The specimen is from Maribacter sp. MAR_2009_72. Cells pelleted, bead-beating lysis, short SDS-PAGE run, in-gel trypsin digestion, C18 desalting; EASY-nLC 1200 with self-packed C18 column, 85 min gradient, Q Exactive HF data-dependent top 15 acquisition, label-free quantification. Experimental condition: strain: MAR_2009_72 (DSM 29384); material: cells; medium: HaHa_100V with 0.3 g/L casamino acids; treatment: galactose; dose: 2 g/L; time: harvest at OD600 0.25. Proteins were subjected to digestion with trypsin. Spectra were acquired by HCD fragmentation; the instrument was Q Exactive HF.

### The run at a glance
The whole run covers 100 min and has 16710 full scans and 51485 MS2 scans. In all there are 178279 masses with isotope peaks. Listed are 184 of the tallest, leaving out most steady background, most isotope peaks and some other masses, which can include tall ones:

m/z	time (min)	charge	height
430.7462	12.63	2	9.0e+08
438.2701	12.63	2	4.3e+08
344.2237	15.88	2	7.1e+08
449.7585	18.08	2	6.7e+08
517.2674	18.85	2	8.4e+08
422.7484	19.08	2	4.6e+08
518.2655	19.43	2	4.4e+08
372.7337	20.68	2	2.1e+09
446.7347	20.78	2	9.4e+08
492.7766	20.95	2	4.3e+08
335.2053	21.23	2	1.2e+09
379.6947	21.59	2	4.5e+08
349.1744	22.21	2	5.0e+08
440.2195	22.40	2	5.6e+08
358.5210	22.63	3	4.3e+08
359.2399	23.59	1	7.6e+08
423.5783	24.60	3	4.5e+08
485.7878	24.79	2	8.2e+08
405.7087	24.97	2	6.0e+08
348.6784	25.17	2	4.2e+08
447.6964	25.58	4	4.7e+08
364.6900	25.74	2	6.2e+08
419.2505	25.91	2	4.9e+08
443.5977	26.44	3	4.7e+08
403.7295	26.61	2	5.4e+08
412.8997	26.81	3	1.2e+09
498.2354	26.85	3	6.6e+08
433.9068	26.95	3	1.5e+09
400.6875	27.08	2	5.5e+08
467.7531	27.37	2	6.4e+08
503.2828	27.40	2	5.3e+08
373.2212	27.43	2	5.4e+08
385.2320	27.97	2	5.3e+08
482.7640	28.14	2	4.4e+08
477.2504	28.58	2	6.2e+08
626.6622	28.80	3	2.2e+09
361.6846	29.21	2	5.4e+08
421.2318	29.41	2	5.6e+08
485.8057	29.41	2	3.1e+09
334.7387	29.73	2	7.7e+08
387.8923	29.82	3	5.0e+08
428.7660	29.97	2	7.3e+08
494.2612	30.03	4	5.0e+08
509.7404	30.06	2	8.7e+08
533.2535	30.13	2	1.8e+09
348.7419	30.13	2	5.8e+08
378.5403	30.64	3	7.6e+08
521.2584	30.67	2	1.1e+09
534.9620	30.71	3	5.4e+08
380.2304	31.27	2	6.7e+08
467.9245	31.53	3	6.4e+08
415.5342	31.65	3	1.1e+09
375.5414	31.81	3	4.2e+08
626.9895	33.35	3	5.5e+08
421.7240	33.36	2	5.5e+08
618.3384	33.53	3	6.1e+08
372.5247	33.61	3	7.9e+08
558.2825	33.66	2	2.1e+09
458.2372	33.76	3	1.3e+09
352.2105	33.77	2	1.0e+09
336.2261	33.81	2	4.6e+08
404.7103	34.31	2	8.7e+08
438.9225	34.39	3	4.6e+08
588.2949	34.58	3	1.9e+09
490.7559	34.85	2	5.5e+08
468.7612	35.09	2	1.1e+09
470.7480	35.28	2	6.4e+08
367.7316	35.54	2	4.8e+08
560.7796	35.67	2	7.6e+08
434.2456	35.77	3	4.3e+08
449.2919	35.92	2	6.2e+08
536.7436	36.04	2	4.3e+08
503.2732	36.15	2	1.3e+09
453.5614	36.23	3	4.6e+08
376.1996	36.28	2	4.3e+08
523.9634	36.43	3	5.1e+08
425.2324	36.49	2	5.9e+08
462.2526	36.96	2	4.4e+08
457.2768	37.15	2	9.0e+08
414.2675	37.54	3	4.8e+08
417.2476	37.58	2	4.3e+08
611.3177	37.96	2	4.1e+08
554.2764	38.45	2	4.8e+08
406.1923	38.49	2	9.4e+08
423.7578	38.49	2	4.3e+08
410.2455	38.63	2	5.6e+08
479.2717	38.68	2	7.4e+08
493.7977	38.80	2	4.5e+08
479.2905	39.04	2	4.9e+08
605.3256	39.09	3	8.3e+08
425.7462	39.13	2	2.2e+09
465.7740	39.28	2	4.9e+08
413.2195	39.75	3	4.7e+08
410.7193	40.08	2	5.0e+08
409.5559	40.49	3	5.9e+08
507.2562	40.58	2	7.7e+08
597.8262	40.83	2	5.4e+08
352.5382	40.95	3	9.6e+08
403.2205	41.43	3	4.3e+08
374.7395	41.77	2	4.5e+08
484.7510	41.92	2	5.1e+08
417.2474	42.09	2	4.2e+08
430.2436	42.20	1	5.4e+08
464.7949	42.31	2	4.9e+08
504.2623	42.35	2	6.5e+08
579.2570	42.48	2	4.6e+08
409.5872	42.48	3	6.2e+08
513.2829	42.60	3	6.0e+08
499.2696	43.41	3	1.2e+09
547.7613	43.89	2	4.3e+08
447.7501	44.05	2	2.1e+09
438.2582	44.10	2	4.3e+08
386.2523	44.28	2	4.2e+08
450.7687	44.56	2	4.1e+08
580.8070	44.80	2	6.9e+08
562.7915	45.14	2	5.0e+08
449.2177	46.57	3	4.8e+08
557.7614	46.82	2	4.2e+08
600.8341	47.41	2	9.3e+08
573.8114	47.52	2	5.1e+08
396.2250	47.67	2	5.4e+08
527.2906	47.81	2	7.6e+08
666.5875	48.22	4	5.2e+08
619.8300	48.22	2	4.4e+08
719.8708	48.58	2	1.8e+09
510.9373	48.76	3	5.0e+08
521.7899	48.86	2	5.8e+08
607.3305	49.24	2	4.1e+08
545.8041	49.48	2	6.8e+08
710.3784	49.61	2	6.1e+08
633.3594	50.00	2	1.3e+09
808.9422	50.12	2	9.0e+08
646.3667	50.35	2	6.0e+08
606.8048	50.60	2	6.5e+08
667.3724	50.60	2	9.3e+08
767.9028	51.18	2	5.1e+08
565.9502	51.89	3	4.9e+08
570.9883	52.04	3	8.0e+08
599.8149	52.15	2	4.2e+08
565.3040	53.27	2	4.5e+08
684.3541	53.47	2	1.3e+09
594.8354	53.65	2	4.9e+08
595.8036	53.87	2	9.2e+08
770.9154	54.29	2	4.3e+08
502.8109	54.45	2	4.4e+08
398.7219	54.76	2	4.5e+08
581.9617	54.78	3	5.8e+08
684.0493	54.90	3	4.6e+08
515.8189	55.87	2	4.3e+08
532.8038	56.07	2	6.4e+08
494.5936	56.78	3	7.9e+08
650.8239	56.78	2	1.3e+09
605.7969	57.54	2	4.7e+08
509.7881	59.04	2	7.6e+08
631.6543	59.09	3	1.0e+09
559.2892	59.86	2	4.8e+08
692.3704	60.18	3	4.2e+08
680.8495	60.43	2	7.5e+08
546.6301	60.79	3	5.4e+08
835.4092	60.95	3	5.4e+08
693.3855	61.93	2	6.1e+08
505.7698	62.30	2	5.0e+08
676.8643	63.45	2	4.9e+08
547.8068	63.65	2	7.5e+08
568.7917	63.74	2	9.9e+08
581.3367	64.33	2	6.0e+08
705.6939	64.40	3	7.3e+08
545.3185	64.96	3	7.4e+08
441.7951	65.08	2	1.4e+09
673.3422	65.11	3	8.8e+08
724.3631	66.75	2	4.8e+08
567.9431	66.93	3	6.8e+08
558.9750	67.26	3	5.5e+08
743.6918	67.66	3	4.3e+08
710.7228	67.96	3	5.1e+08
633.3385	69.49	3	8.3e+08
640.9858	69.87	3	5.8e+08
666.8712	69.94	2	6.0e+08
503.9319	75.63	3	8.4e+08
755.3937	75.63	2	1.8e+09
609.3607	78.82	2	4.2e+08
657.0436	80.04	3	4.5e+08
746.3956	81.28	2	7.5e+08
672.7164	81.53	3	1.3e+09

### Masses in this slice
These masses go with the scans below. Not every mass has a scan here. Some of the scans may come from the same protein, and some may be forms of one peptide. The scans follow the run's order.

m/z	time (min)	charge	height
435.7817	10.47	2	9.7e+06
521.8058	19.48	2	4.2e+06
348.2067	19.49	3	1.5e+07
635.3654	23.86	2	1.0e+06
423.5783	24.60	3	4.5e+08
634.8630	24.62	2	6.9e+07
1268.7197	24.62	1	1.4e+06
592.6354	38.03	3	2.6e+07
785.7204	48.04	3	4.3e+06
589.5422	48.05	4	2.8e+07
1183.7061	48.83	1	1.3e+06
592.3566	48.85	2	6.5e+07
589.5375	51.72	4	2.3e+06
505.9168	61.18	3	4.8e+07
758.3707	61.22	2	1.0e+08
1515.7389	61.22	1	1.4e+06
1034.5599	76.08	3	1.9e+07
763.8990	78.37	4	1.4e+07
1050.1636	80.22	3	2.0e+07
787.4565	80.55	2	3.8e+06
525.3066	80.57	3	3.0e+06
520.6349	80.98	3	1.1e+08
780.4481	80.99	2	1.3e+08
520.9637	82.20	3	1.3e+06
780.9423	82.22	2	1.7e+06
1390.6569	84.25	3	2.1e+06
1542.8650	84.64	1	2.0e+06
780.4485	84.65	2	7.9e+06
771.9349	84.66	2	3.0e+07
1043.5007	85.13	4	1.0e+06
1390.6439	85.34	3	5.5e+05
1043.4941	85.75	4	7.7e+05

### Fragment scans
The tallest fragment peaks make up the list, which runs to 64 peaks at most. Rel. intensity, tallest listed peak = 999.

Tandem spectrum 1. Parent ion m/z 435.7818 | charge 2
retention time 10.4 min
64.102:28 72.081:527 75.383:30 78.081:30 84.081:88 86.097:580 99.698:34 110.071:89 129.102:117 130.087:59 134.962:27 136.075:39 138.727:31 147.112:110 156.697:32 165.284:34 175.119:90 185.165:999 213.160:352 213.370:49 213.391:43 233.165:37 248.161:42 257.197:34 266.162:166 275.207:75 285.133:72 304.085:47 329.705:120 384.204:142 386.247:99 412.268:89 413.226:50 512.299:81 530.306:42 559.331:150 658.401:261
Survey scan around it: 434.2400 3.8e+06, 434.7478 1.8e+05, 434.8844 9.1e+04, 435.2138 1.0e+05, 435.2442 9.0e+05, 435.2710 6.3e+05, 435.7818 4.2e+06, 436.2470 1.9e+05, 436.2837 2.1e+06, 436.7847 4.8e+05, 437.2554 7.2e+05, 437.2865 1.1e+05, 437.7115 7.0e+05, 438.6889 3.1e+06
Peak identities: 72.081: immonium V; 84.081: immonium K-NH3; 86.097: immonium L/I; 110.071: immonium H; 129.102: y1-H2O; 130.087: y1-NH3; 147.112: y1; 185.165: a2; 213.160: b2; 257.197: y2-H2O; 266.162: int(HK); 275.207: y2; 285.133: int(FH); 329.705: y5++; 384.204: int(VFH); 386.247: y6++; 412.268: y3; 413.226: int(FHK); 512.299: int(VFHK); 559.331: y4; 658.401: y5
Possible identities:
1. VIVFHKK [0.99]

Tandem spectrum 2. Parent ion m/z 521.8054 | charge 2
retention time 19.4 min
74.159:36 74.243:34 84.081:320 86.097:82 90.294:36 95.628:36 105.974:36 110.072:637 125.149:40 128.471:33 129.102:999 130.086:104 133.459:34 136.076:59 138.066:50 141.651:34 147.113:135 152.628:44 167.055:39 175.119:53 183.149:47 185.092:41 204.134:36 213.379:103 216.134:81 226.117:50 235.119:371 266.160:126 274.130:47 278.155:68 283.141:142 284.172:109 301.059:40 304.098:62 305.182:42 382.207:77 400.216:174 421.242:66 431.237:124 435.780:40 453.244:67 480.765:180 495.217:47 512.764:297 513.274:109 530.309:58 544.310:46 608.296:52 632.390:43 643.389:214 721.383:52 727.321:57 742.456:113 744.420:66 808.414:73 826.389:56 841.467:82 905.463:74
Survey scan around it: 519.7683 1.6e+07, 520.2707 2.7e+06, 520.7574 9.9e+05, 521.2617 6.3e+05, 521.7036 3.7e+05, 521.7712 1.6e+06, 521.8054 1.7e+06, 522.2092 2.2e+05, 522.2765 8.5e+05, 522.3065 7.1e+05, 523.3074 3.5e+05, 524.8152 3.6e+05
Peak identities: 84.081: immonium K-NH3; 86.097: immonium L/I; 110.072: immonium H; 129.102: y1-H2O; 130.086: y1-NH3; 147.113: y1; 266.160: y2-H2O; 283.141: b3-H2O; 284.172: y2; 382.207: b4-H2O; 400.216: b4; 431.237: y3; 435.780: y7++; 513.274: y4-NH3; 530.309: y4; 643.389: y5; 742.456: y6
Possible identities:
1. GDKVIVFHK [0.99]

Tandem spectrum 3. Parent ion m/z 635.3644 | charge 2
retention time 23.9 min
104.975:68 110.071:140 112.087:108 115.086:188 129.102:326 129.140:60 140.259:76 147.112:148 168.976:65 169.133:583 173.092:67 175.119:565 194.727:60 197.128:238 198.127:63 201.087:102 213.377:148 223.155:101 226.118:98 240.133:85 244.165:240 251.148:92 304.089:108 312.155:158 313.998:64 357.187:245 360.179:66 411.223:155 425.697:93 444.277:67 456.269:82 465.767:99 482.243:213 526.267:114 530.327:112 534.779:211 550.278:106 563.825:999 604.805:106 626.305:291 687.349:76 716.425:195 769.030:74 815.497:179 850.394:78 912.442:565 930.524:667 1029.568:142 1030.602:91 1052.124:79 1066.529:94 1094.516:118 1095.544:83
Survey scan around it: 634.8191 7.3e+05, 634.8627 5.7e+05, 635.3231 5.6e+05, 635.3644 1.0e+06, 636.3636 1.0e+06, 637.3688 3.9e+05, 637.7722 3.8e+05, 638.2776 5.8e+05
Peak identities: 115.086: a2; 129.102: y1-H2O; 147.112: y1; 240.133: b3; 244.165: y2; 312.155: int(PVD); 411.223: int(PVDV); 465.767: y9++; 530.327: y5; 563.825: y11++; 716.425: y7; 815.497: y8; 930.524: y9
Possible identities:
1. AAPVDVSVASKPK as its M+1 isotope [0.99]

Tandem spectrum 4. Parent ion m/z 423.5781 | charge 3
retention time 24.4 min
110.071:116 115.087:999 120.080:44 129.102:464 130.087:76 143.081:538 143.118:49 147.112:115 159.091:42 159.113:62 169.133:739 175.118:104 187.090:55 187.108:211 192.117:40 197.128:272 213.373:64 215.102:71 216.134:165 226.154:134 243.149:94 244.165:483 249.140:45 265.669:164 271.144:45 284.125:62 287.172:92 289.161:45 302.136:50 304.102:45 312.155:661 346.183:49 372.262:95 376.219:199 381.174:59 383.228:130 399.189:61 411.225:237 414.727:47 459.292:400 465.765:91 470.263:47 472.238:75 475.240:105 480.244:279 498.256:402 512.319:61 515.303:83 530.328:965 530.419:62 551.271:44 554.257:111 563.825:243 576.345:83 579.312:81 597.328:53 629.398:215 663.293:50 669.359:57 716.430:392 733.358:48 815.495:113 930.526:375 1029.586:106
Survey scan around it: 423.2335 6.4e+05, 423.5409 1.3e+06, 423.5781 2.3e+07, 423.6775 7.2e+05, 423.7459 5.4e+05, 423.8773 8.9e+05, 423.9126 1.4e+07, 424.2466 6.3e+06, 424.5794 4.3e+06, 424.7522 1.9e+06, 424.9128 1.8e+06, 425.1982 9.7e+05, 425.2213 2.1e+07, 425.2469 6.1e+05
Peak identities: 115.087: a2; 129.102: y1-H2O; 130.087: y1-NH3; 143.081: b2; 147.112: y1; 159.113: int(VS-CO); 169.133: int(PV-CO); 187.108: int(VS); 197.128: int(PV); 215.102: int(VD); 216.134: int(SK); 226.154: y2-H2O; 244.165: y2; 265.669: y5++; 284.125: int(DVS-H2O); 287.172: int(ASK); 302.136: int(DVS); 312.155: int(PVD); 372.262: y3; 376.219: y11+++; 411.225: int(PVDV); 459.292: y4; 465.765: y9++; 498.256: int(PVDVS); 512.319: y5-H2O; 515.303: y10++; 530.328: y5; 563.825: y11++; 629.398: y6; 716.430: y7; 815.495: y8; 930.526: y9; 1029.586: y10
Possible identities:
1. AAPVDVSVASKPK [0.99]

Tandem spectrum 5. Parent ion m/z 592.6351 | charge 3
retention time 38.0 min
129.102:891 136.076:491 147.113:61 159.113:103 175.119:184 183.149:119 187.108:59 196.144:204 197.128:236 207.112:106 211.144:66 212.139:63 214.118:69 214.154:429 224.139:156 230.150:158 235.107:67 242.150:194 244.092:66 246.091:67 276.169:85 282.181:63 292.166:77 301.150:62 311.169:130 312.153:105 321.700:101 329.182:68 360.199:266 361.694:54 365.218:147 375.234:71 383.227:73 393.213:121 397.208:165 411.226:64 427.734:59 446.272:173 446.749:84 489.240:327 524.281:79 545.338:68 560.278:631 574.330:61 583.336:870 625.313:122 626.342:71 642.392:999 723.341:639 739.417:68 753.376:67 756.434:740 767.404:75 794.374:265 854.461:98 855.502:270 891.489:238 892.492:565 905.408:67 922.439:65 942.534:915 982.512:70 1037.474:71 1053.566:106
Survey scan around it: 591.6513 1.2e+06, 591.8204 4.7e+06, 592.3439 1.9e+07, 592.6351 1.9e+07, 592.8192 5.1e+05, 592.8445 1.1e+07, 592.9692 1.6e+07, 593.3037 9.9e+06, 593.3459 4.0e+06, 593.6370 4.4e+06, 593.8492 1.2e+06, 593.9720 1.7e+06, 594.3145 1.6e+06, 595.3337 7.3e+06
Peak identities: 136.076: immonium Y; 175.119: y1; 212.139: b2-H2O; 230.150: b2; 282.181: int(PIA); 360.199: y3; 397.208: int(PIAD); 427.734: b8++; 560.278: y5; 723.341: y6; 794.374: y7; 854.461: b8; 905.408: y8-NH3; 922.439: y8; 982.512: b9; 1053.566: b10
Possible identities:
1. TKPIADLDQAYGE[+14.0157]GQR [0.65]

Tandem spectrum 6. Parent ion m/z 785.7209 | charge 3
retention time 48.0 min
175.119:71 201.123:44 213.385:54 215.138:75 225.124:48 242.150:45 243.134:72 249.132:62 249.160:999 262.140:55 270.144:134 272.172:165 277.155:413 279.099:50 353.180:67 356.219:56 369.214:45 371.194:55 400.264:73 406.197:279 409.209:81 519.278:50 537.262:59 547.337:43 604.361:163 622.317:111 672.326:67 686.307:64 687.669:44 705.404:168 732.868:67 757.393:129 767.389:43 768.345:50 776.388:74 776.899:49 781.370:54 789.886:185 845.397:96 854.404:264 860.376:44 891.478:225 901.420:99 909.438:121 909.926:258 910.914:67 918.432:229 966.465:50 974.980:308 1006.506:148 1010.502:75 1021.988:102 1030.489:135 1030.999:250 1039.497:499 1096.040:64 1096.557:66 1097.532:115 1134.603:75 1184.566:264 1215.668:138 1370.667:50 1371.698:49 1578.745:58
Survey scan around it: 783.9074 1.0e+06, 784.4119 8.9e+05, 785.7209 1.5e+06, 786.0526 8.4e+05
Peak identities: 175.119: y1; 215.138: int(LE-CO); 225.124: int(LE-H2O); 242.150: int(LQ); 243.134: int(LE); 249.160: a2; 272.172: y2; 277.155: b2; 353.180: int(ELQ-H2O); 356.219: int(LEL); 371.194: int(ELQ); 400.264: y3; 406.197: b3; 519.278: b4; 547.337: y4; 604.361: y5; 705.404: y6; 732.868: y12++; 776.388: b6; 781.370: y13-NH3++; 789.886: y13++; 845.397: y14-H2O++; 854.404: y14++; 891.478: y7; 909.438: y15-H2O++; 909.926: y15-NH3++; 918.432: y15++; 966.465: y16-NH3++; 974.980: y16++; 1006.506: y8; 1030.489: y17-H2O++; 1030.999: y17-NH3++; 1039.497: y17++; 1096.040: y18++; 1134.603: y9; 1578.745: y13
Possible identities:
1. YLELQENSNEKDWTGFKPR as its M+1 isotope [0.99]

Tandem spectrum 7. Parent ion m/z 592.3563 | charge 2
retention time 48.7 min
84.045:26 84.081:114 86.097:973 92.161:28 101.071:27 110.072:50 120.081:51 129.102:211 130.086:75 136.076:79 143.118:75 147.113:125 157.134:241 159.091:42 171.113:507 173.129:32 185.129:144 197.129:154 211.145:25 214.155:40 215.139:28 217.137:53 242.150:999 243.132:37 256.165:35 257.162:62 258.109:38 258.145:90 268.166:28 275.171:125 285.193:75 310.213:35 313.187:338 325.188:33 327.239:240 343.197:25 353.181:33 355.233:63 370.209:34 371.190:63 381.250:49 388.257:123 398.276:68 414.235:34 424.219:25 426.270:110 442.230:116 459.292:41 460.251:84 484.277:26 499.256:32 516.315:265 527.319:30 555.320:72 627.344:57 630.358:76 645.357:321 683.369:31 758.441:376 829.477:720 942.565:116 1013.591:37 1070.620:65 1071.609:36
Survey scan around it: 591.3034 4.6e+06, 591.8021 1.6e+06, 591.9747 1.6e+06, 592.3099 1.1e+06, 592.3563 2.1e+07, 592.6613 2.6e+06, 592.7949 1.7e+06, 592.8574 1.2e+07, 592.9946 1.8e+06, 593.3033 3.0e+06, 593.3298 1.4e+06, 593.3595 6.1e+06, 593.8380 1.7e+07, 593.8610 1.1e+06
Peak identities: 84.045: immonium E-H2O; 84.081: immonium K-NH3; 86.097: immonium L/I; 101.071: immonium Q; 129.102: y1-H2O; 130.086: y1-NH3; 143.118: a2; 147.113: y1; 157.134: int(AL-CO); 171.113: b2; 185.129: int(AL); 214.155: a3; 215.139: int(IE-CO); 242.150: b3; 243.132: int(IE); 256.165: int(ALA); 257.162: y2-H2O; 258.109: int(EGA); 258.145: y2-NH3; 275.171: y2; 313.187: int(ALQ); 327.239: a4; 355.233: b4; 370.209: int(GALQ); 371.190: int(AIEG); 388.257: y3; 398.276: a5; 426.270: b5; 459.292: y4; 516.315: y5; 627.344: y6-H2O; 645.357: y6; 758.441: y7; 829.477: y8; 942.565: y9; 1013.591: y10; 1070.620: y11
Possible identities:
1. LGALAIEGALQK [0.99]

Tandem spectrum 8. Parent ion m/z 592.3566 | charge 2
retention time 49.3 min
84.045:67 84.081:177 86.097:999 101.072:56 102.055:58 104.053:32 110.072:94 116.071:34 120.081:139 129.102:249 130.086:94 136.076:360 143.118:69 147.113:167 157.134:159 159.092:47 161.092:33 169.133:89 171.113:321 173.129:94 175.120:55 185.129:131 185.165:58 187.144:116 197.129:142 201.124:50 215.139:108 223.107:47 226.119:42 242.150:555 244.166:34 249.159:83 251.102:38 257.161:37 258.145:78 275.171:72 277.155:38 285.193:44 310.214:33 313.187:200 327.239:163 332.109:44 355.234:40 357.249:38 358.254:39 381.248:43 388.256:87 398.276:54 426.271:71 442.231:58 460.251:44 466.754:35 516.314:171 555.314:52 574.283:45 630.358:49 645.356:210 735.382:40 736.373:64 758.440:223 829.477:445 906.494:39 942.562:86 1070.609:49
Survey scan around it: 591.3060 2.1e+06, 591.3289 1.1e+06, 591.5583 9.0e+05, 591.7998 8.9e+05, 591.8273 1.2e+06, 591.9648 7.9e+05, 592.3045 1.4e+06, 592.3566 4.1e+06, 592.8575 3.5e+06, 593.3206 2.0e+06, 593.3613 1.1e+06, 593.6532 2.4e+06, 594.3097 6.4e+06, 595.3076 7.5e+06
Same precursor as scan 7. The peaks in common include that scan's y1, y2, y3, y5, y6, y7, y8 and y9.
Peak identities: 84.045: immonium E-H2O; 84.081: immonium K-NH3; 86.097: immonium L/I; 101.072: immonium Q; 102.055: immonium E; 129.102: y1-H2O; 130.086: y1-NH3; 143.118: a2; 147.113: y1; 157.134: int(AL-CO); 171.113: b2; 185.129: int(AL); 242.150: b3; 257.161: y2-H2O; 258.145: y2-NH3; 275.171: y2; 313.187: int(ALQ); 327.239: a4; 355.234: b4; 388.256: y3; 398.276: a5; 426.271: b5; 516.314: y5; 645.356: y6; 758.440: y7; 829.477: y8; 942.562: y9
Possible identities:
1. LGALAIEGALQK [0.99]

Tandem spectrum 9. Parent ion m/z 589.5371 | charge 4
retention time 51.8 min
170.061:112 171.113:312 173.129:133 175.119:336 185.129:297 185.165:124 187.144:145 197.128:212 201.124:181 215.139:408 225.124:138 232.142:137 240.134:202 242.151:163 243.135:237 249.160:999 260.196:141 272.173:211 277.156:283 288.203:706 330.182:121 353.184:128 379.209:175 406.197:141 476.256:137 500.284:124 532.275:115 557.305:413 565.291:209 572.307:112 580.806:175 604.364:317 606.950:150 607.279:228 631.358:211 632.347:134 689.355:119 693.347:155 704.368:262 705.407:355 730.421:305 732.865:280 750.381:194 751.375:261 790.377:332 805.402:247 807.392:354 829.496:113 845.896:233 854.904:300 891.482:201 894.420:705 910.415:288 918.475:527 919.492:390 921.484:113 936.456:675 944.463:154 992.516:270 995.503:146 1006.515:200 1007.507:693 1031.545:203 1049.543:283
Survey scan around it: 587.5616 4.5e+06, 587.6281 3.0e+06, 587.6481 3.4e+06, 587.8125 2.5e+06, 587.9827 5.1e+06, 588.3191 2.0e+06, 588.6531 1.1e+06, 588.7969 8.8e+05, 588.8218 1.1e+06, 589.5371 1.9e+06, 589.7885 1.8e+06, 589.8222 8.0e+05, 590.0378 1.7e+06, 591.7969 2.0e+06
Peak identities: 175.119: y1; 249.160: a2; 272.173: y2; 277.156: b2; 406.197: b3; 604.364: y5; 689.355: y11++; 705.407: y6; 732.865: y12++; 790.377: y13++; 845.896: y14-H2O++; 854.904: y14++; 891.482: y7; 910.415: y15-NH3++; 1006.515: y8
Possible identities:
1. YLELQEN[+0.9840]SNEKDWTGFKPR [0.95]

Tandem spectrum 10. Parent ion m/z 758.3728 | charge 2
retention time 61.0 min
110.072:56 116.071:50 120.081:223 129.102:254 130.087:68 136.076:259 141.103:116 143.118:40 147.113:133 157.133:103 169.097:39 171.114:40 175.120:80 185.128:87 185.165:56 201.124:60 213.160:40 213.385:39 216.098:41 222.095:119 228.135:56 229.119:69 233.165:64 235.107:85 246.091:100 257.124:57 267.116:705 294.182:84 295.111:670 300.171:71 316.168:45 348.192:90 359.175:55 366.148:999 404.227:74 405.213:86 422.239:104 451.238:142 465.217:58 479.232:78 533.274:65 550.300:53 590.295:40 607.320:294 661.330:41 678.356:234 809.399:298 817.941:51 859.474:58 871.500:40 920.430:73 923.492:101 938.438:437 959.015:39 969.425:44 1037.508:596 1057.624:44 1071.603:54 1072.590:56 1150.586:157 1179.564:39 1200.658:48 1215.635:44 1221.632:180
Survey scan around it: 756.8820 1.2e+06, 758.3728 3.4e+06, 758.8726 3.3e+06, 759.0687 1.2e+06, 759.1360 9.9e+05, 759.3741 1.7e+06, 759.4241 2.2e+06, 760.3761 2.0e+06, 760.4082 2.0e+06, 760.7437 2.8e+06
Peak identities: 120.081: immonium F; 129.102: y1-H2O; 130.087: y1-NH3; 136.076: immonium Y; 147.113: y1; 157.133: int(AI-CO); 185.128: int(AI); 185.165: int(IV-CO); 201.124: int(VE-CO); 213.160: int(IV); 229.119: int(VE); 235.107: int(YA); 257.124: int(QQ); 267.116: a2; 294.182: y2; 295.111: b2; 348.192: int(YAI); 366.148: b3; 404.227: y3-H2O; 405.213: y3-NH3; 422.239: y3; 451.238: a4; 479.232: b4; 533.274: y4-NH3; 550.300: y4; 590.295: y5-NH3; 607.320: y5; 661.330: y6-NH3; 678.356: y6; 809.399: y7; 920.430: y8-H2O; 938.438: y8; 1037.508: y9; 1150.586: y10; 1221.632: y11
Possible identities:
1. MYAIVEMAGQQFK [0.99]

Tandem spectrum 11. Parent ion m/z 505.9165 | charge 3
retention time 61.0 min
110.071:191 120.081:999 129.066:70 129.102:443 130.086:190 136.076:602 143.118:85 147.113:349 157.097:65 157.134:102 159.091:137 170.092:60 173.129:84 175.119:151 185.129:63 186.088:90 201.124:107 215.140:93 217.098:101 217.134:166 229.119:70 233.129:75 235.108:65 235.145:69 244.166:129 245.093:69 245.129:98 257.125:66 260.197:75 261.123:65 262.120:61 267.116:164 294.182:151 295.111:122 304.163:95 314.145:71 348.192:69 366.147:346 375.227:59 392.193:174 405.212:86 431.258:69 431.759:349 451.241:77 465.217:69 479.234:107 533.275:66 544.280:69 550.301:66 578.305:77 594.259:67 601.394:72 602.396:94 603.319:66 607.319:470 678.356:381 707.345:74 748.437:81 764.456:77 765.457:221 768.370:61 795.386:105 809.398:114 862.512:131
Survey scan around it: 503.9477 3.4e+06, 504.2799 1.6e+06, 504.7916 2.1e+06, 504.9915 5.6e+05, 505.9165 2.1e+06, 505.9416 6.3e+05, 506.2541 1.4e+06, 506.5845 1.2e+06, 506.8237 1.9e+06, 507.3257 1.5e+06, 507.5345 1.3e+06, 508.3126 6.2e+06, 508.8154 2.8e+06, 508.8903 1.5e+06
Same neutral mass as scan 10, at another charge and at about the same time. The peaks in common include that scan's b3, b4, y1, y2, y4, y5, y6 and y7.
Peak identities: 120.081: immonium F; 129.066: int(AG); 129.102: y1-H2O; 130.086: y1-NH3; 136.076: immonium Y; 147.113: y1; 157.134: int(AI-CO); 185.129: int(AI); 186.088: int(GQ); 201.124: int(VE-CO); 229.119: int(VE); 235.108: int(YA); 257.125: int(QQ); 267.116: a2; 294.182: y2; 295.111: b2; 304.163: y5++; 314.145: int(GQQ); 348.192: int(YAI); 366.147: b3; 405.212: y3-NH3; 451.241: a4; 479.234: b4; 533.275: y4-NH3; 550.301: y4; 578.305: b5; 607.319: y5; 678.356: y6; 707.345: b6; 809.398: y7
Possible identities:
1. MYAIVEMAGQQFK [0.99]

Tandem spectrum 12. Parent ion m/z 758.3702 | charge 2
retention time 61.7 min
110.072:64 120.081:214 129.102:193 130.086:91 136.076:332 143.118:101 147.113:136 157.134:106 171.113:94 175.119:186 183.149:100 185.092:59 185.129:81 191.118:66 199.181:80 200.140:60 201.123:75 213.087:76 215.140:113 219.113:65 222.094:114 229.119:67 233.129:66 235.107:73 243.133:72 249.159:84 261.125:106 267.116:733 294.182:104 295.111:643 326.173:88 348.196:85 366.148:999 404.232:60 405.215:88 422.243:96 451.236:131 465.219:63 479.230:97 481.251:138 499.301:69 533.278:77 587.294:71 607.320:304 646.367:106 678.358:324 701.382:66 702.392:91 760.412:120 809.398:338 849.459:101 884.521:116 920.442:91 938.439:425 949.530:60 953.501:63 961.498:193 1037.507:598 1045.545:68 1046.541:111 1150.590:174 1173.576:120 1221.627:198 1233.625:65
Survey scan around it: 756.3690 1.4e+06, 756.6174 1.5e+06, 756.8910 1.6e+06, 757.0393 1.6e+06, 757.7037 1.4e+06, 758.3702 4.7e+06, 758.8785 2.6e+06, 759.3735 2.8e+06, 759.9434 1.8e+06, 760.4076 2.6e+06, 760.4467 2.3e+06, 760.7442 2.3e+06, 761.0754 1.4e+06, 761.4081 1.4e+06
Same neutral mass as scan 11, at another charge. Shared peaks include that scan's b2, b3, b4, y1, y2, y5, y6 and y7.
Peak identities: 120.081: immonium F; 129.102: y1-H2O; 130.086: y1-NH3; 136.076: immonium Y; 147.113: y1; 157.134: int(AI-CO); 185.129: int(AI); 201.123: int(VE-CO); 229.119: int(VE); 235.107: int(YA); 267.116: a2; 294.182: y2; 295.111: b2; 366.148: b3; 404.232: y3-H2O; 405.215: y3-NH3; 422.243: y3; 451.236: a4; 479.230: b4; 607.320: y5; 678.358: y6; 809.398: y7; 938.439: y8; 1037.507: y9; 1150.590: y10; 1221.627: y11
Possible identities:
1. MYAIVEMAGQQFK [0.99]

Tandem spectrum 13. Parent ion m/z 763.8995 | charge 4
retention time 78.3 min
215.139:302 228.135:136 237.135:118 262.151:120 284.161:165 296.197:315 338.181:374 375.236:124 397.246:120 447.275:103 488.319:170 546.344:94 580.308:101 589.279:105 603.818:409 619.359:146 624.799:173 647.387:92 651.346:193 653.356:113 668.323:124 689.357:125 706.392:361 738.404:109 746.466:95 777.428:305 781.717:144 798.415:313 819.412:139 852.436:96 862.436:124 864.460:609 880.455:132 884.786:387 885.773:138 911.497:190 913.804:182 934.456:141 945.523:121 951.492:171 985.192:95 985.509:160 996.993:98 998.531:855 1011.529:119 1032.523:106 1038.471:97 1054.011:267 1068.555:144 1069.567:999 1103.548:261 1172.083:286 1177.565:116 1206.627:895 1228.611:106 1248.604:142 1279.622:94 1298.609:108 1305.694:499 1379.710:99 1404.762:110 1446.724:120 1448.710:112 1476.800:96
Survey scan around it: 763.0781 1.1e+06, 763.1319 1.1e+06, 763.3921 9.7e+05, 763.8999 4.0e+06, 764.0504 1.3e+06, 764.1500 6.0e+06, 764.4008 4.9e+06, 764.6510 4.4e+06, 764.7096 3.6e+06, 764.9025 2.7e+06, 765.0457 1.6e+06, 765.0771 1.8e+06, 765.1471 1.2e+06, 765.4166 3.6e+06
Peak identities: 215.139: int(TL); 237.135: int(HV); 284.161: int(SPV); 296.197: b3-H2O; 338.181: y2; 397.246: int(LSPV); 447.275: int(PVLH); 546.344: int(PVLHV); 580.308: y4; 603.818: y10++; 651.346: y5; 653.356: y11++; 689.357: b13++; 738.404: y13++; 781.717: y21+++; 798.415: y6; 819.412: y22+++; 852.436: y23+++; 884.786: y24+++; 911.497: y7; 913.804: y25+++; 951.492: y26+++; 996.993: y18++; 998.531: y8; 1054.011: y19++; 1069.567: y9; 1103.548: y20++; 1172.083: y21++; 1206.627: y10; 1228.611: y22++; 1305.694: y11; 1404.762: y12
Possible identities:
1. VTLSPVLHVNSDDAEAVVHASLFALEYR [0.99]

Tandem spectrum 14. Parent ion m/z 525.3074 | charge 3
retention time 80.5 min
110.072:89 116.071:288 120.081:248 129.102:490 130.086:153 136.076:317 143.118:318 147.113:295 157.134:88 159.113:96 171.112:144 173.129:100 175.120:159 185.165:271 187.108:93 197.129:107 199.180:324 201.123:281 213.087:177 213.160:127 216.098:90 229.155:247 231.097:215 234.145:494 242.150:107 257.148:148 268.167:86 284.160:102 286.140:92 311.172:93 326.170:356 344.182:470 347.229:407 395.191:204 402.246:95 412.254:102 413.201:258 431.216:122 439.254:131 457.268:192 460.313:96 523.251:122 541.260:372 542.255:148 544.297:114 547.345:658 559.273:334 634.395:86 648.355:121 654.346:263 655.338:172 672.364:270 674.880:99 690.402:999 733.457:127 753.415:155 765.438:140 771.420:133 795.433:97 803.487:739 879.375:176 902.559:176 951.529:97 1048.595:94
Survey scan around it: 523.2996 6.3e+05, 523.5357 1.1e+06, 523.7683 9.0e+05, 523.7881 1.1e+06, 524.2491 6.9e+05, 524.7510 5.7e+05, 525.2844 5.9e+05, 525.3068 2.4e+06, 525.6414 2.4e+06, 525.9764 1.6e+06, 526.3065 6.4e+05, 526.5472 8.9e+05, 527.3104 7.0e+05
Peak identities: 129.102: y1-H2O; 130.086: y1-NH3; 147.113: y1; 173.129: int(SL-CO); 185.165: int(IV-CO); 201.123: int(SL); 213.087: int(TE-H2O); 213.160: int(IV); 216.098: b2; 229.155: int(IE[+14.0157]-CO); 231.097: int(TE); 234.145: y2; 257.148: int(IE[+14.0157]); 311.172: b3-H2O; 326.170: int(LTE-H2O); 344.182: int(LTE); 347.229: y3; 402.246: y7++; 413.201: b4-NH3; 431.216: int(SLTE); 457.268: int(LTEI); 460.313: y4; 541.260: b5-H2O; 547.345: y5; 559.273: b5; 654.346: b6-H2O; 690.402: y6; 753.415: b7-H2O; 771.420: b7; 803.487: y7; 902.559: y8
Possible identities:
1. QSLTEIVIE[+14.0157]SIISK [0.90]

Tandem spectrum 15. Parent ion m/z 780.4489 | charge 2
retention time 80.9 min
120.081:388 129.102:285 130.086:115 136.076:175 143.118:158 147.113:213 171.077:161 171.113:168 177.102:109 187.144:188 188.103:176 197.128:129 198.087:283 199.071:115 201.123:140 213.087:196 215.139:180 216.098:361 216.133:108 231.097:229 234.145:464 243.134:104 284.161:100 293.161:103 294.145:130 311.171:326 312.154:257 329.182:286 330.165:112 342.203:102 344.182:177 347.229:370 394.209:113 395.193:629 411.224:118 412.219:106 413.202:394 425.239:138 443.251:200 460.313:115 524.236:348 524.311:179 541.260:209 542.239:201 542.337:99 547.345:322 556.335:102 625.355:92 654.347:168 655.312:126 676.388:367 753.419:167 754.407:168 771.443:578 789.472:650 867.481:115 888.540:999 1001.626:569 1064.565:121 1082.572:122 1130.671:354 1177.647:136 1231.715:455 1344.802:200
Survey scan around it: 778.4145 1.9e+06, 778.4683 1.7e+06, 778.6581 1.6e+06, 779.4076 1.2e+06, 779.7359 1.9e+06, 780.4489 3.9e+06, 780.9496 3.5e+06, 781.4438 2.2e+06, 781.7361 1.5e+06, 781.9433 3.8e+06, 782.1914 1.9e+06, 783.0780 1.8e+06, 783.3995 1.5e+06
Against scan 14, the neutral mass is about 14.02 Da lighter. Recurring here: that scan's b2, y1, y2, y3, y4 and y5. Shifted by that mass: scan 14's y6 to 676.388, y7 to 789.472, y8 to 888.540.
Peak identities: 129.102: y1-H2O; 130.086: y1-NH3; 147.113: y1; 187.144: int(LT-CO); 188.103: a2; 197.128: int(LT-H2O); 198.087: b2-H2O; 199.071: b2-NH3; 201.123: int(SL); 213.087: int(TE-H2O); 215.139: int(LT); 216.098: b2; 216.133: y2-H2O; 231.097: int(TE); 234.145: y2; 243.134: int(EI); 311.171: b3-H2O; 312.154: b3-NH3; 329.182: b3; 330.165: int(IES); 342.203: int(EIV); 344.182: int(LTE); 347.229: y3; 412.219: b4-H2O; 413.202: b4-NH3; 443.251: int(TEIV); 460.313: y4; 541.260: b5-H2O; 547.345: y5; 654.347: b6-H2O; 676.388: y6; 753.419: b7-H2O; 771.443: precursor-H2O++; 789.472: y7; 867.481: b8-NH3; 888.540: y8; 1001.626: y9; 1082.572: b10-H2O; 1130.671: y10; 1231.715: y11; 1344.802: y12
Possible identities:
1. QSLTEIVIESIISK [0.99]

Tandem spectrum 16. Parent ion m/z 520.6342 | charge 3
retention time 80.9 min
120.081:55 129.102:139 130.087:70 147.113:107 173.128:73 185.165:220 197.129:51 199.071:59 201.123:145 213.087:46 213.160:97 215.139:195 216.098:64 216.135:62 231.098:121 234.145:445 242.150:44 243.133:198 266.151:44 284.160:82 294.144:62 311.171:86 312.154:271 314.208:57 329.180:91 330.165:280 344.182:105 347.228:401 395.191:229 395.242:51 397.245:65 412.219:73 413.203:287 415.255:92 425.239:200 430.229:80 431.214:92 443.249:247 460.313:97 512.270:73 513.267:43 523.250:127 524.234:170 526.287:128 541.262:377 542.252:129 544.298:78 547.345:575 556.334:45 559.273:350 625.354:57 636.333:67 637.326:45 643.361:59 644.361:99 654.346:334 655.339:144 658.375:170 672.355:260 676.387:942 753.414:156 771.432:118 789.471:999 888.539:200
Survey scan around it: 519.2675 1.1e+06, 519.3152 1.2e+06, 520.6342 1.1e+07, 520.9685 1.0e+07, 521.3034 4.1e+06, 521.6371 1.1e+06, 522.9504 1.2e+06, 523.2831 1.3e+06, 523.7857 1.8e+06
Same neutral mass as scan 15, in a different charge state and at about the same time. Shared peaks include scan 15's y1, y2, y3, y4, y5, y6, y7 and y8.
Peak identities: 129.102: y1-H2O; 130.087: y1-NH3; 147.113: y1; 173.128: int(SL-CO); 185.165: int(IV-CO); 197.129: int(LT-H2O); 199.071: b2-NH3; 201.123: int(SL); 213.087: int(TE-H2O); 213.160: int(IV); 215.139: int(LT); 216.098: b2; 216.135: y2-H2O; 231.098: int(TE); 234.145: y2; 243.133: int(EI); 311.171: b3-H2O; 312.154: b3-NH3; 314.208: int(SII); 329.180: b3; 330.165: int(IES); 344.182: int(LTE); 347.228: y3; 395.242: y7++; 412.219: b4-H2O; 413.203: b4-NH3; 430.229: b4; 431.214: int(SLTE); 443.249: int(TEIV); 460.313: y4; 541.262: b5-H2O; 547.345: y5; 559.273: b5; 644.361: a6; 654.346: b6-H2O; 658.375: y6-H2O; 672.355: b6; 676.387: y6; 753.414: b7-H2O; 789.471: y7; 888.539: y8
Possible identities:
1. QSLTEIVIESIISK [0.99]

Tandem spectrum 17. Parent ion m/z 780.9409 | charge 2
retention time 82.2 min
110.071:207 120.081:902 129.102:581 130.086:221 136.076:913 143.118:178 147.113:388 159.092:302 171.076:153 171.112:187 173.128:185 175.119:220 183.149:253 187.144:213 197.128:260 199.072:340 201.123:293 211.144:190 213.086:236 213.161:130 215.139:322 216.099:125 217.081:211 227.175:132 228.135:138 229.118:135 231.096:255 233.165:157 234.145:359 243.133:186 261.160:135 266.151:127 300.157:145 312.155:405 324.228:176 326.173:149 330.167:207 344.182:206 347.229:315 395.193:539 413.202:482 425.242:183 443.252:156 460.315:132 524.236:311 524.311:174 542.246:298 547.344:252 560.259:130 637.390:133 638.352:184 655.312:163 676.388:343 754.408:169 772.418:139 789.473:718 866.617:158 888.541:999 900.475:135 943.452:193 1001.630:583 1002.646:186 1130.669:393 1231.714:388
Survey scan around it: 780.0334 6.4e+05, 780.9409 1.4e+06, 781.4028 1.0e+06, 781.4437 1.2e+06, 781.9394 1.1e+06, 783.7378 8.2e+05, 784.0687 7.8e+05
Compared with scan 15, this peptide measures about 0.98 Da heavier. The peaks in common include that scan's y4, y5, y6, y7, y8, y9, y10 and y11. Moved by the same mass: scan 15's b2 to 217.081, b3 to 330.167.
Peak identities: 129.102: y1-H2O; 130.086: y1-NH3; 147.113: y1; 173.128: int(SL-CO); 187.144: int(LT-CO); 197.128: int(LT-H2O); 199.072: b2-H2O; 201.123: int(SL); 213.086: int(TE-H2O); 213.161: int(IV); 215.139: int(LT); 217.081: b2; 227.175: int(II); 231.096: int(TE); 234.145: y2; 243.133: int(EI); 312.155: b3-H2O; 326.173: int(LTE-H2O); 330.167: b3; 344.182: int(LTE); 347.229: y3; 413.202: b4-H2O; 443.252: int(TEIV); 460.315: y4; 542.246: b5-H2O; 547.344: y5; 560.259: b5; 676.388: y6; 754.408: b7-H2O; 772.418: b7; 789.473: y7; 888.541: y8; 1001.630: y9; 1130.669: y10; 1231.714: y11
Possible identities:
1. Q[+0.9840]SLTEIVIESIISK [0.99]

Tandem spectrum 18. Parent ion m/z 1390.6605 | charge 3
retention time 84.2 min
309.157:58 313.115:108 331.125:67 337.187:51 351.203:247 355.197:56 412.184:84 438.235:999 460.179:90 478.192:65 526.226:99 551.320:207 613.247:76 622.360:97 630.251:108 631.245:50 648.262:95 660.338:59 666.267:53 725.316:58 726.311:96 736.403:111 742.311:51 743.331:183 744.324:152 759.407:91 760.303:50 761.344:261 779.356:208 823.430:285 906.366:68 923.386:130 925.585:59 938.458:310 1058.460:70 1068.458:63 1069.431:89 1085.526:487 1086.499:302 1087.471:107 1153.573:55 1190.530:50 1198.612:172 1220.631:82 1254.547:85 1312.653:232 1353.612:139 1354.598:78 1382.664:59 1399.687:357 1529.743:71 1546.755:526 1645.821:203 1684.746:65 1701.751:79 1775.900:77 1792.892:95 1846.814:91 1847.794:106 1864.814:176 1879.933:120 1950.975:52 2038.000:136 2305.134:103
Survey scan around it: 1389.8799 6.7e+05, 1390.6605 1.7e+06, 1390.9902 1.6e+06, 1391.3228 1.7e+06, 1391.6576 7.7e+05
Peak identities: 313.115: b3-H2O; 331.125: b3; 351.203: y3; 355.197: int(PAVS); 412.184: int(PEGQ); 438.235: y4; 460.179: b4-H2O; 478.192: b4; 526.226: int(PEGQN); 551.320: y5; 622.360: y6; 648.262: b6-H2O; 666.267: b6; 736.403: y7; 761.344: b7-H2O; 779.356: b7; 823.430: y8; 938.458: y9; 1085.526: y10; 1190.530: b11; 1198.612: y11; 1312.653: y12; 1382.664: y13-NH3; 1399.687: y13; 1529.743: y14-NH3; 1546.755: y14; 1645.821: y15; 1701.751: b15; 1792.892: y16; 1846.814: b16-H2O; 1847.794: b16-NH3; 1864.814: b16; 1879.933: y17; 1950.975: y18; 2038.000: y19; 2305.134: y22
Possible identities:
1. NDTFSTLPEGQNSFYYPAVSASFVFSNLFDSNAISFGK as its M+1 isotope [0.99]

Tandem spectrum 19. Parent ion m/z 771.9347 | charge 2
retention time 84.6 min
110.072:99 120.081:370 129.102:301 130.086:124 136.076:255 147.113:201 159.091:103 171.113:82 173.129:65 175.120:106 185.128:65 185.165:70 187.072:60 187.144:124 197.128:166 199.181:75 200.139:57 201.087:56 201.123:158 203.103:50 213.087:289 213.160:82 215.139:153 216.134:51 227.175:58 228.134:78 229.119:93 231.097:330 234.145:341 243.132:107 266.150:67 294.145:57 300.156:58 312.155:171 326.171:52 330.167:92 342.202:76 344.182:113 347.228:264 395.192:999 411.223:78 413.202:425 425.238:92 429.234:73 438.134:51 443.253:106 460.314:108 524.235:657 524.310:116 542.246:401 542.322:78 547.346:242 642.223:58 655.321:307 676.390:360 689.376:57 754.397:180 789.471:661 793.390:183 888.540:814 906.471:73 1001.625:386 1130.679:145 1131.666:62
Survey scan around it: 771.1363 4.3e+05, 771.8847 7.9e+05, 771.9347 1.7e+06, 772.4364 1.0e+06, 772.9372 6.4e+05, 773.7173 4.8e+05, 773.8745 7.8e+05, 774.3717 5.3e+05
Compared with scan 16, the neutral mass is about 17.03 Da lighter. Recurring here: scan 16's y1, y2, y3, y4, y5, y6, y7 and y8. Shifted by that mass: scan 16's b3 to 312.155, b4 to 413.202, b5 to 542.246.
Peak identities: 129.102: y1-H2O; 130.086: y1-NH3; 147.113: y1; 173.129: int(SL-CO); 185.165: int(IV-CO); 187.144: int(LT-CO); 197.128: int(LT-H2O); 199.181: int(II-CO); 201.123: int(SL); 203.103: int(TE-CO); 213.087: int(TE-H2O); 213.160: int(IV); 215.139: int(LT); 216.134: y2-H2O; 227.175: int(II); 231.097: int(TE); 234.145: y2; 243.132: int(EI); 294.145: b3-H2O; 312.155: b3; 326.171: int(LTE-H2O); 330.167: int(IES); 342.202: int(EIV); 344.182: int(LTE); 347.228: y3; 395.192: b4-H2O; 413.202: b4; 429.234: int(VIES); 443.253: int(TEIV); 460.314: y4; 524.235: b5-H2O; 542.246: b5; 547.346: y5; 676.390: y6; 754.397: b7; 789.471: y7; 888.540: y8; 1001.625: y9
Possible identities:
1. [-17.0265]-QSLTEIVIESIISK [0.99]

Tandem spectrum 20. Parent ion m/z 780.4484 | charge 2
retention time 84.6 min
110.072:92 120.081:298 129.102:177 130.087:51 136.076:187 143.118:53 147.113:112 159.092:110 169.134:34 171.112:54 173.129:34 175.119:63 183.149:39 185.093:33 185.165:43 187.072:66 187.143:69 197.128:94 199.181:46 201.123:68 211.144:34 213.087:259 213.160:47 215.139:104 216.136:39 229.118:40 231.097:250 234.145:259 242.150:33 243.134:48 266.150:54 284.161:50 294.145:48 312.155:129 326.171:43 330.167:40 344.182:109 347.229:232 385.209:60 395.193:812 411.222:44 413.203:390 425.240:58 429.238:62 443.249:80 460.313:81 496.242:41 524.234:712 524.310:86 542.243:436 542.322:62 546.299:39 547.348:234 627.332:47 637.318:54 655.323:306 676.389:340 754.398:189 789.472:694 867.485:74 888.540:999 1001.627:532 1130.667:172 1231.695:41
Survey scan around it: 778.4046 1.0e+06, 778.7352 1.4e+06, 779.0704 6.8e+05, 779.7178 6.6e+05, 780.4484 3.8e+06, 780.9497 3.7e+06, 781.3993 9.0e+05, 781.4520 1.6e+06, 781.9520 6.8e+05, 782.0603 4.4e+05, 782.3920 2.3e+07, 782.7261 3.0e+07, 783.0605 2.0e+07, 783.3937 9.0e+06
Same precursor as scan 15, but 4 min later. Recurring here: that scan's y3, y4, y5, y6, y7, y8, y9 and y10.
Peak identities: 129.102: y1-H2O; 130.087: y1-NH3; 147.113: y1; 173.129: int(SL-CO); 185.165: int(IV-CO); 187.143: int(LT-CO); 197.128: int(LT-H2O); 201.123: int(SL); 213.087: int(TE-H2O); 213.160: int(IV); 215.139: int(LT); 216.136: y2-H2O; 231.097: int(TE); 234.145: y2; 243.134: int(EI); 312.155: b3-NH3; 326.171: int(LTE-H2O); 330.167: int(IES); 344.182: int(LTE); 347.229: y3; 413.203: b4-NH3; 429.238: int(VIES); 443.249: int(TEIV); 460.313: y4; 542.243: b5-NH3; 547.348: y5; 655.323: b6-NH3; 676.389: y6; 754.398: b7-NH3; 789.472: y7; 867.485: b8-NH3; 888.540: y8; 1001.627: y9; 1130.667: y10
Possible identities:
1. QSLTEIVIESIISK [0.98]

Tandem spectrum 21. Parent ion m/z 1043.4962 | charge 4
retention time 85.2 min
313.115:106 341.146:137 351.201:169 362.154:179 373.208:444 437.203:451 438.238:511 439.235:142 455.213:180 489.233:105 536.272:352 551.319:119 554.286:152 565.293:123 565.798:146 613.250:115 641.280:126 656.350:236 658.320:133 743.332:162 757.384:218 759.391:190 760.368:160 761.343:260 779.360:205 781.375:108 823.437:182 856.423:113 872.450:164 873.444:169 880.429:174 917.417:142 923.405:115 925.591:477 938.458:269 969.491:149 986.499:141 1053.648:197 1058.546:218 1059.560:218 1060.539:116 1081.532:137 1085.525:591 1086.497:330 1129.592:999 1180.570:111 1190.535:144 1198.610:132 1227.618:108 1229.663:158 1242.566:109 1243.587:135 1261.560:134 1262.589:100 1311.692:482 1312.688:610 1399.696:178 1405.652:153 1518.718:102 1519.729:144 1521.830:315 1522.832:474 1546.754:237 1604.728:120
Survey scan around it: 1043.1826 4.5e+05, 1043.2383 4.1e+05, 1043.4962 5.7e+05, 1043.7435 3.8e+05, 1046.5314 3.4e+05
Peak identities: 313.115: b3-H2O; 351.201: y3; 437.203: int(TFST); 438.238: y4; 551.319: y5; 761.343: b7-H2O; 779.360: b7; 823.437: y8; 938.458: y9; 1085.525: y10; 1190.535: b11; 1198.610: y11; 1399.696: y13; 1546.754: y14
Possible identities:
1. NDTFSTLPEGQNSFYYPAVSASFVFSNLFDSNAISFGK as its M+2 isotope [0.85]

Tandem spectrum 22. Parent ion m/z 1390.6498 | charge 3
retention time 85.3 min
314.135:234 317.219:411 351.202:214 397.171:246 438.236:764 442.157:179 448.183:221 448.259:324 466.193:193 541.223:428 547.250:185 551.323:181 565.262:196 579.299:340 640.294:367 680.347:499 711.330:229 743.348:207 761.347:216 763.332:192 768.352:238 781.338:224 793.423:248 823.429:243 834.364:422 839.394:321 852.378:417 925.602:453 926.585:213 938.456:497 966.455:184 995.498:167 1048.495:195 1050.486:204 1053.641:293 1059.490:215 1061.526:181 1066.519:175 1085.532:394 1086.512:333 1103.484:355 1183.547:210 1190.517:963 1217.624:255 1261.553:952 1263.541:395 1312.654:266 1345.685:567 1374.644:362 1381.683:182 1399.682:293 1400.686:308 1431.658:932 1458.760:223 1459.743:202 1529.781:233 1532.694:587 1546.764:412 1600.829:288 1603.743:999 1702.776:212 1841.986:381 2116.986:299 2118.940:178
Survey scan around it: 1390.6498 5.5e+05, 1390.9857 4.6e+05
Peak identities: 351.202: y3; 438.236: y4; 551.323: y5; 761.347: b7-H2O; 823.429: y8; 938.456: y9; 1085.532: y10; 1190.517: b11; 1312.654: y12; 1381.683: y13-H2O; 1399.682: y13; 1400.686: y13 13C; 1546.764: y14
Possible identities:
1. NDTFSTLPEGQNSFYYPAVSASFVFSNLFDSNAISFGK as its M+1 isotope [0.50]
2. NDTFSTLPEGQN[+0.9840]SFYYPAVSASFVFSNLFDSNAISFGK [0.35]
A deamidated peptide is hard to tell from a heavier isotope of the unmodified one.

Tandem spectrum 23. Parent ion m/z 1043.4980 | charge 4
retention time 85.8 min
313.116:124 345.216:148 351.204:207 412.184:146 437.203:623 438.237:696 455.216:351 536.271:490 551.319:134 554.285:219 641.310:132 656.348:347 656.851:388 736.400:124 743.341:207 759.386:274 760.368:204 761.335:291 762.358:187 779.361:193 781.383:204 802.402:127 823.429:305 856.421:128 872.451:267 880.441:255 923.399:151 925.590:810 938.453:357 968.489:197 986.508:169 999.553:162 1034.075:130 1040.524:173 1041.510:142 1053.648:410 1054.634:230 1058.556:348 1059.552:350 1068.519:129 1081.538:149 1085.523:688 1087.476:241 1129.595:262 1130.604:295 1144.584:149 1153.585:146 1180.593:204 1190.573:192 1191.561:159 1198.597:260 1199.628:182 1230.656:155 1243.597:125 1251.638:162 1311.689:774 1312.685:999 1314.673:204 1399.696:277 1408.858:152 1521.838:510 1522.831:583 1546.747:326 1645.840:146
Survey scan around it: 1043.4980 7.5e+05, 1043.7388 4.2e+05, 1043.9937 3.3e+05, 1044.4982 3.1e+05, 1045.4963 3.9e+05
Peak identities: 313.116: b3-H2O; 351.204: y3; 412.184: int(PEGQ); 437.203: int(TFST); 438.237: y4; 551.319: y5; 736.400: y7; 761.335: b7-H2O; 779.361: b7; 823.429: y8; 938.453: y9; 1068.519: y10-NH3; 1085.523: y10; 1144.584: y22-NH3++; 1180.593: y11-H2O; 1198.597: y11; 1399.696: y13; 1546.747: y14; 1645.840: y15
Possible identities:
1. NDTFSTLPEGQNSFYYPAVSASFVFSNLFDSNAISFGK as its M+2 isotope [0.80]
2. NDTFSTLPEGQN[+0.9840]SFYYPAVSASFVFSNLFDSNAISFGK as its M+1 isotope [0.05]
A deamidated peptide is hard to tell from a heavier isotope of the unmodified one.

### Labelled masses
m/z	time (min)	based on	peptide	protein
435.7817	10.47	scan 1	VIVFHKK	rplU
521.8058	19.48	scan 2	GDKVIVFHK	rplU
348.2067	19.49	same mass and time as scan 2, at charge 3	GDKVIVFHK	rplU
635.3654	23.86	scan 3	AAPVDVSVASKPK as its M+1 isotope	rplU
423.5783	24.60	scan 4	AAPVDVSVASKPK	rplU
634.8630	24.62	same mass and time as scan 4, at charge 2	AAPVDVSVASKPK	rplU
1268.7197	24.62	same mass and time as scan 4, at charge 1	AAPVDVSVASKPK	rplU
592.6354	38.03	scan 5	TKPIADLDQAYGE[+14.0157]GQR (uncertain)	-
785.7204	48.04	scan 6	YLELQENSNEKDWTGFKPR as its M+1 isotope	-
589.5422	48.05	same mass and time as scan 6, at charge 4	YLELQENSNEKDWTGFKPR as its M+1 isotope	-
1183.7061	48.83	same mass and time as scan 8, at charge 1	LGALAIEGALQK	-
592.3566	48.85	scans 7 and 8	LGALAIEGALQK	-
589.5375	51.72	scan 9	YLELQEN[+0.9840]SNEKDWTGFKPR	-
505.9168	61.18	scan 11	MYAIVEMAGQQFK	rplU
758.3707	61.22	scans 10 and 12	MYAIVEMAGQQFK	rplU
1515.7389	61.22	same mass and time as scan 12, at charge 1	MYAIVEMAGQQFK	rplU
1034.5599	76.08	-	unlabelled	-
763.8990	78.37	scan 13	VTLSPVLHVNSDDAEAVVHASLFALEYR	-
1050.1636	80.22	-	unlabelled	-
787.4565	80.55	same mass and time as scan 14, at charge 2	QSLTEIVIE[+14.0157]SIISK	rplU
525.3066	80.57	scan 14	QSLTEIVIE[+14.0157]SIISK	rplU
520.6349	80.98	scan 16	QSLTEIVIESIISK	rplU
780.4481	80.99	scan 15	QSLTEIVIESIISK	rplU
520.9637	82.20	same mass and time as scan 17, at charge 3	Q[+0.9840]SLTEIVIESIISK	rplU
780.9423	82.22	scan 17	Q[+0.9840]SLTEIVIESIISK	rplU
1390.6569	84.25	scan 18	NDTFSTLPEGQNSFYYPAVSASFVFSNLFDSNAISFGK as its M+1 isotope	-
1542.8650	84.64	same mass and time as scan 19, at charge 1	[-17.0265]-QSLTEIVIESIISK	rplU
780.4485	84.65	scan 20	QSLTEIVIESIISK	rplU
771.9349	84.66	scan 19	[-17.0265]-QSLTEIVIESIISK	rplU
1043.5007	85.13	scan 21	NDTFSTLPEGQNSFYYPAVSASFVFSNLFDSNAISFGK as its M+2 isotope	-
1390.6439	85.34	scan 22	NDTFSTLPEGQNSFYYPAVSASFVFSNLFDSNAISFGK as its M+1 isotope (uncertain)	-
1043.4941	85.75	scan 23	NDTFSTLPEGQNSFYYPAVSASFVFSNLFDSNAISFGK as its M+2 isotope (uncertain)	-

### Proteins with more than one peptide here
- Scans 1, 2, 3, 4, 10, 11, 12, 14, 15, 16, 17, 19 and 20: 5 peptides of Large ribosomal subunit protein bL21 (rplU, A0ABY0UZA4, Maribacter dokdonensis). These scans cover residues 1-13, 69-78, 91-104 and 125-137 of its 225 residues.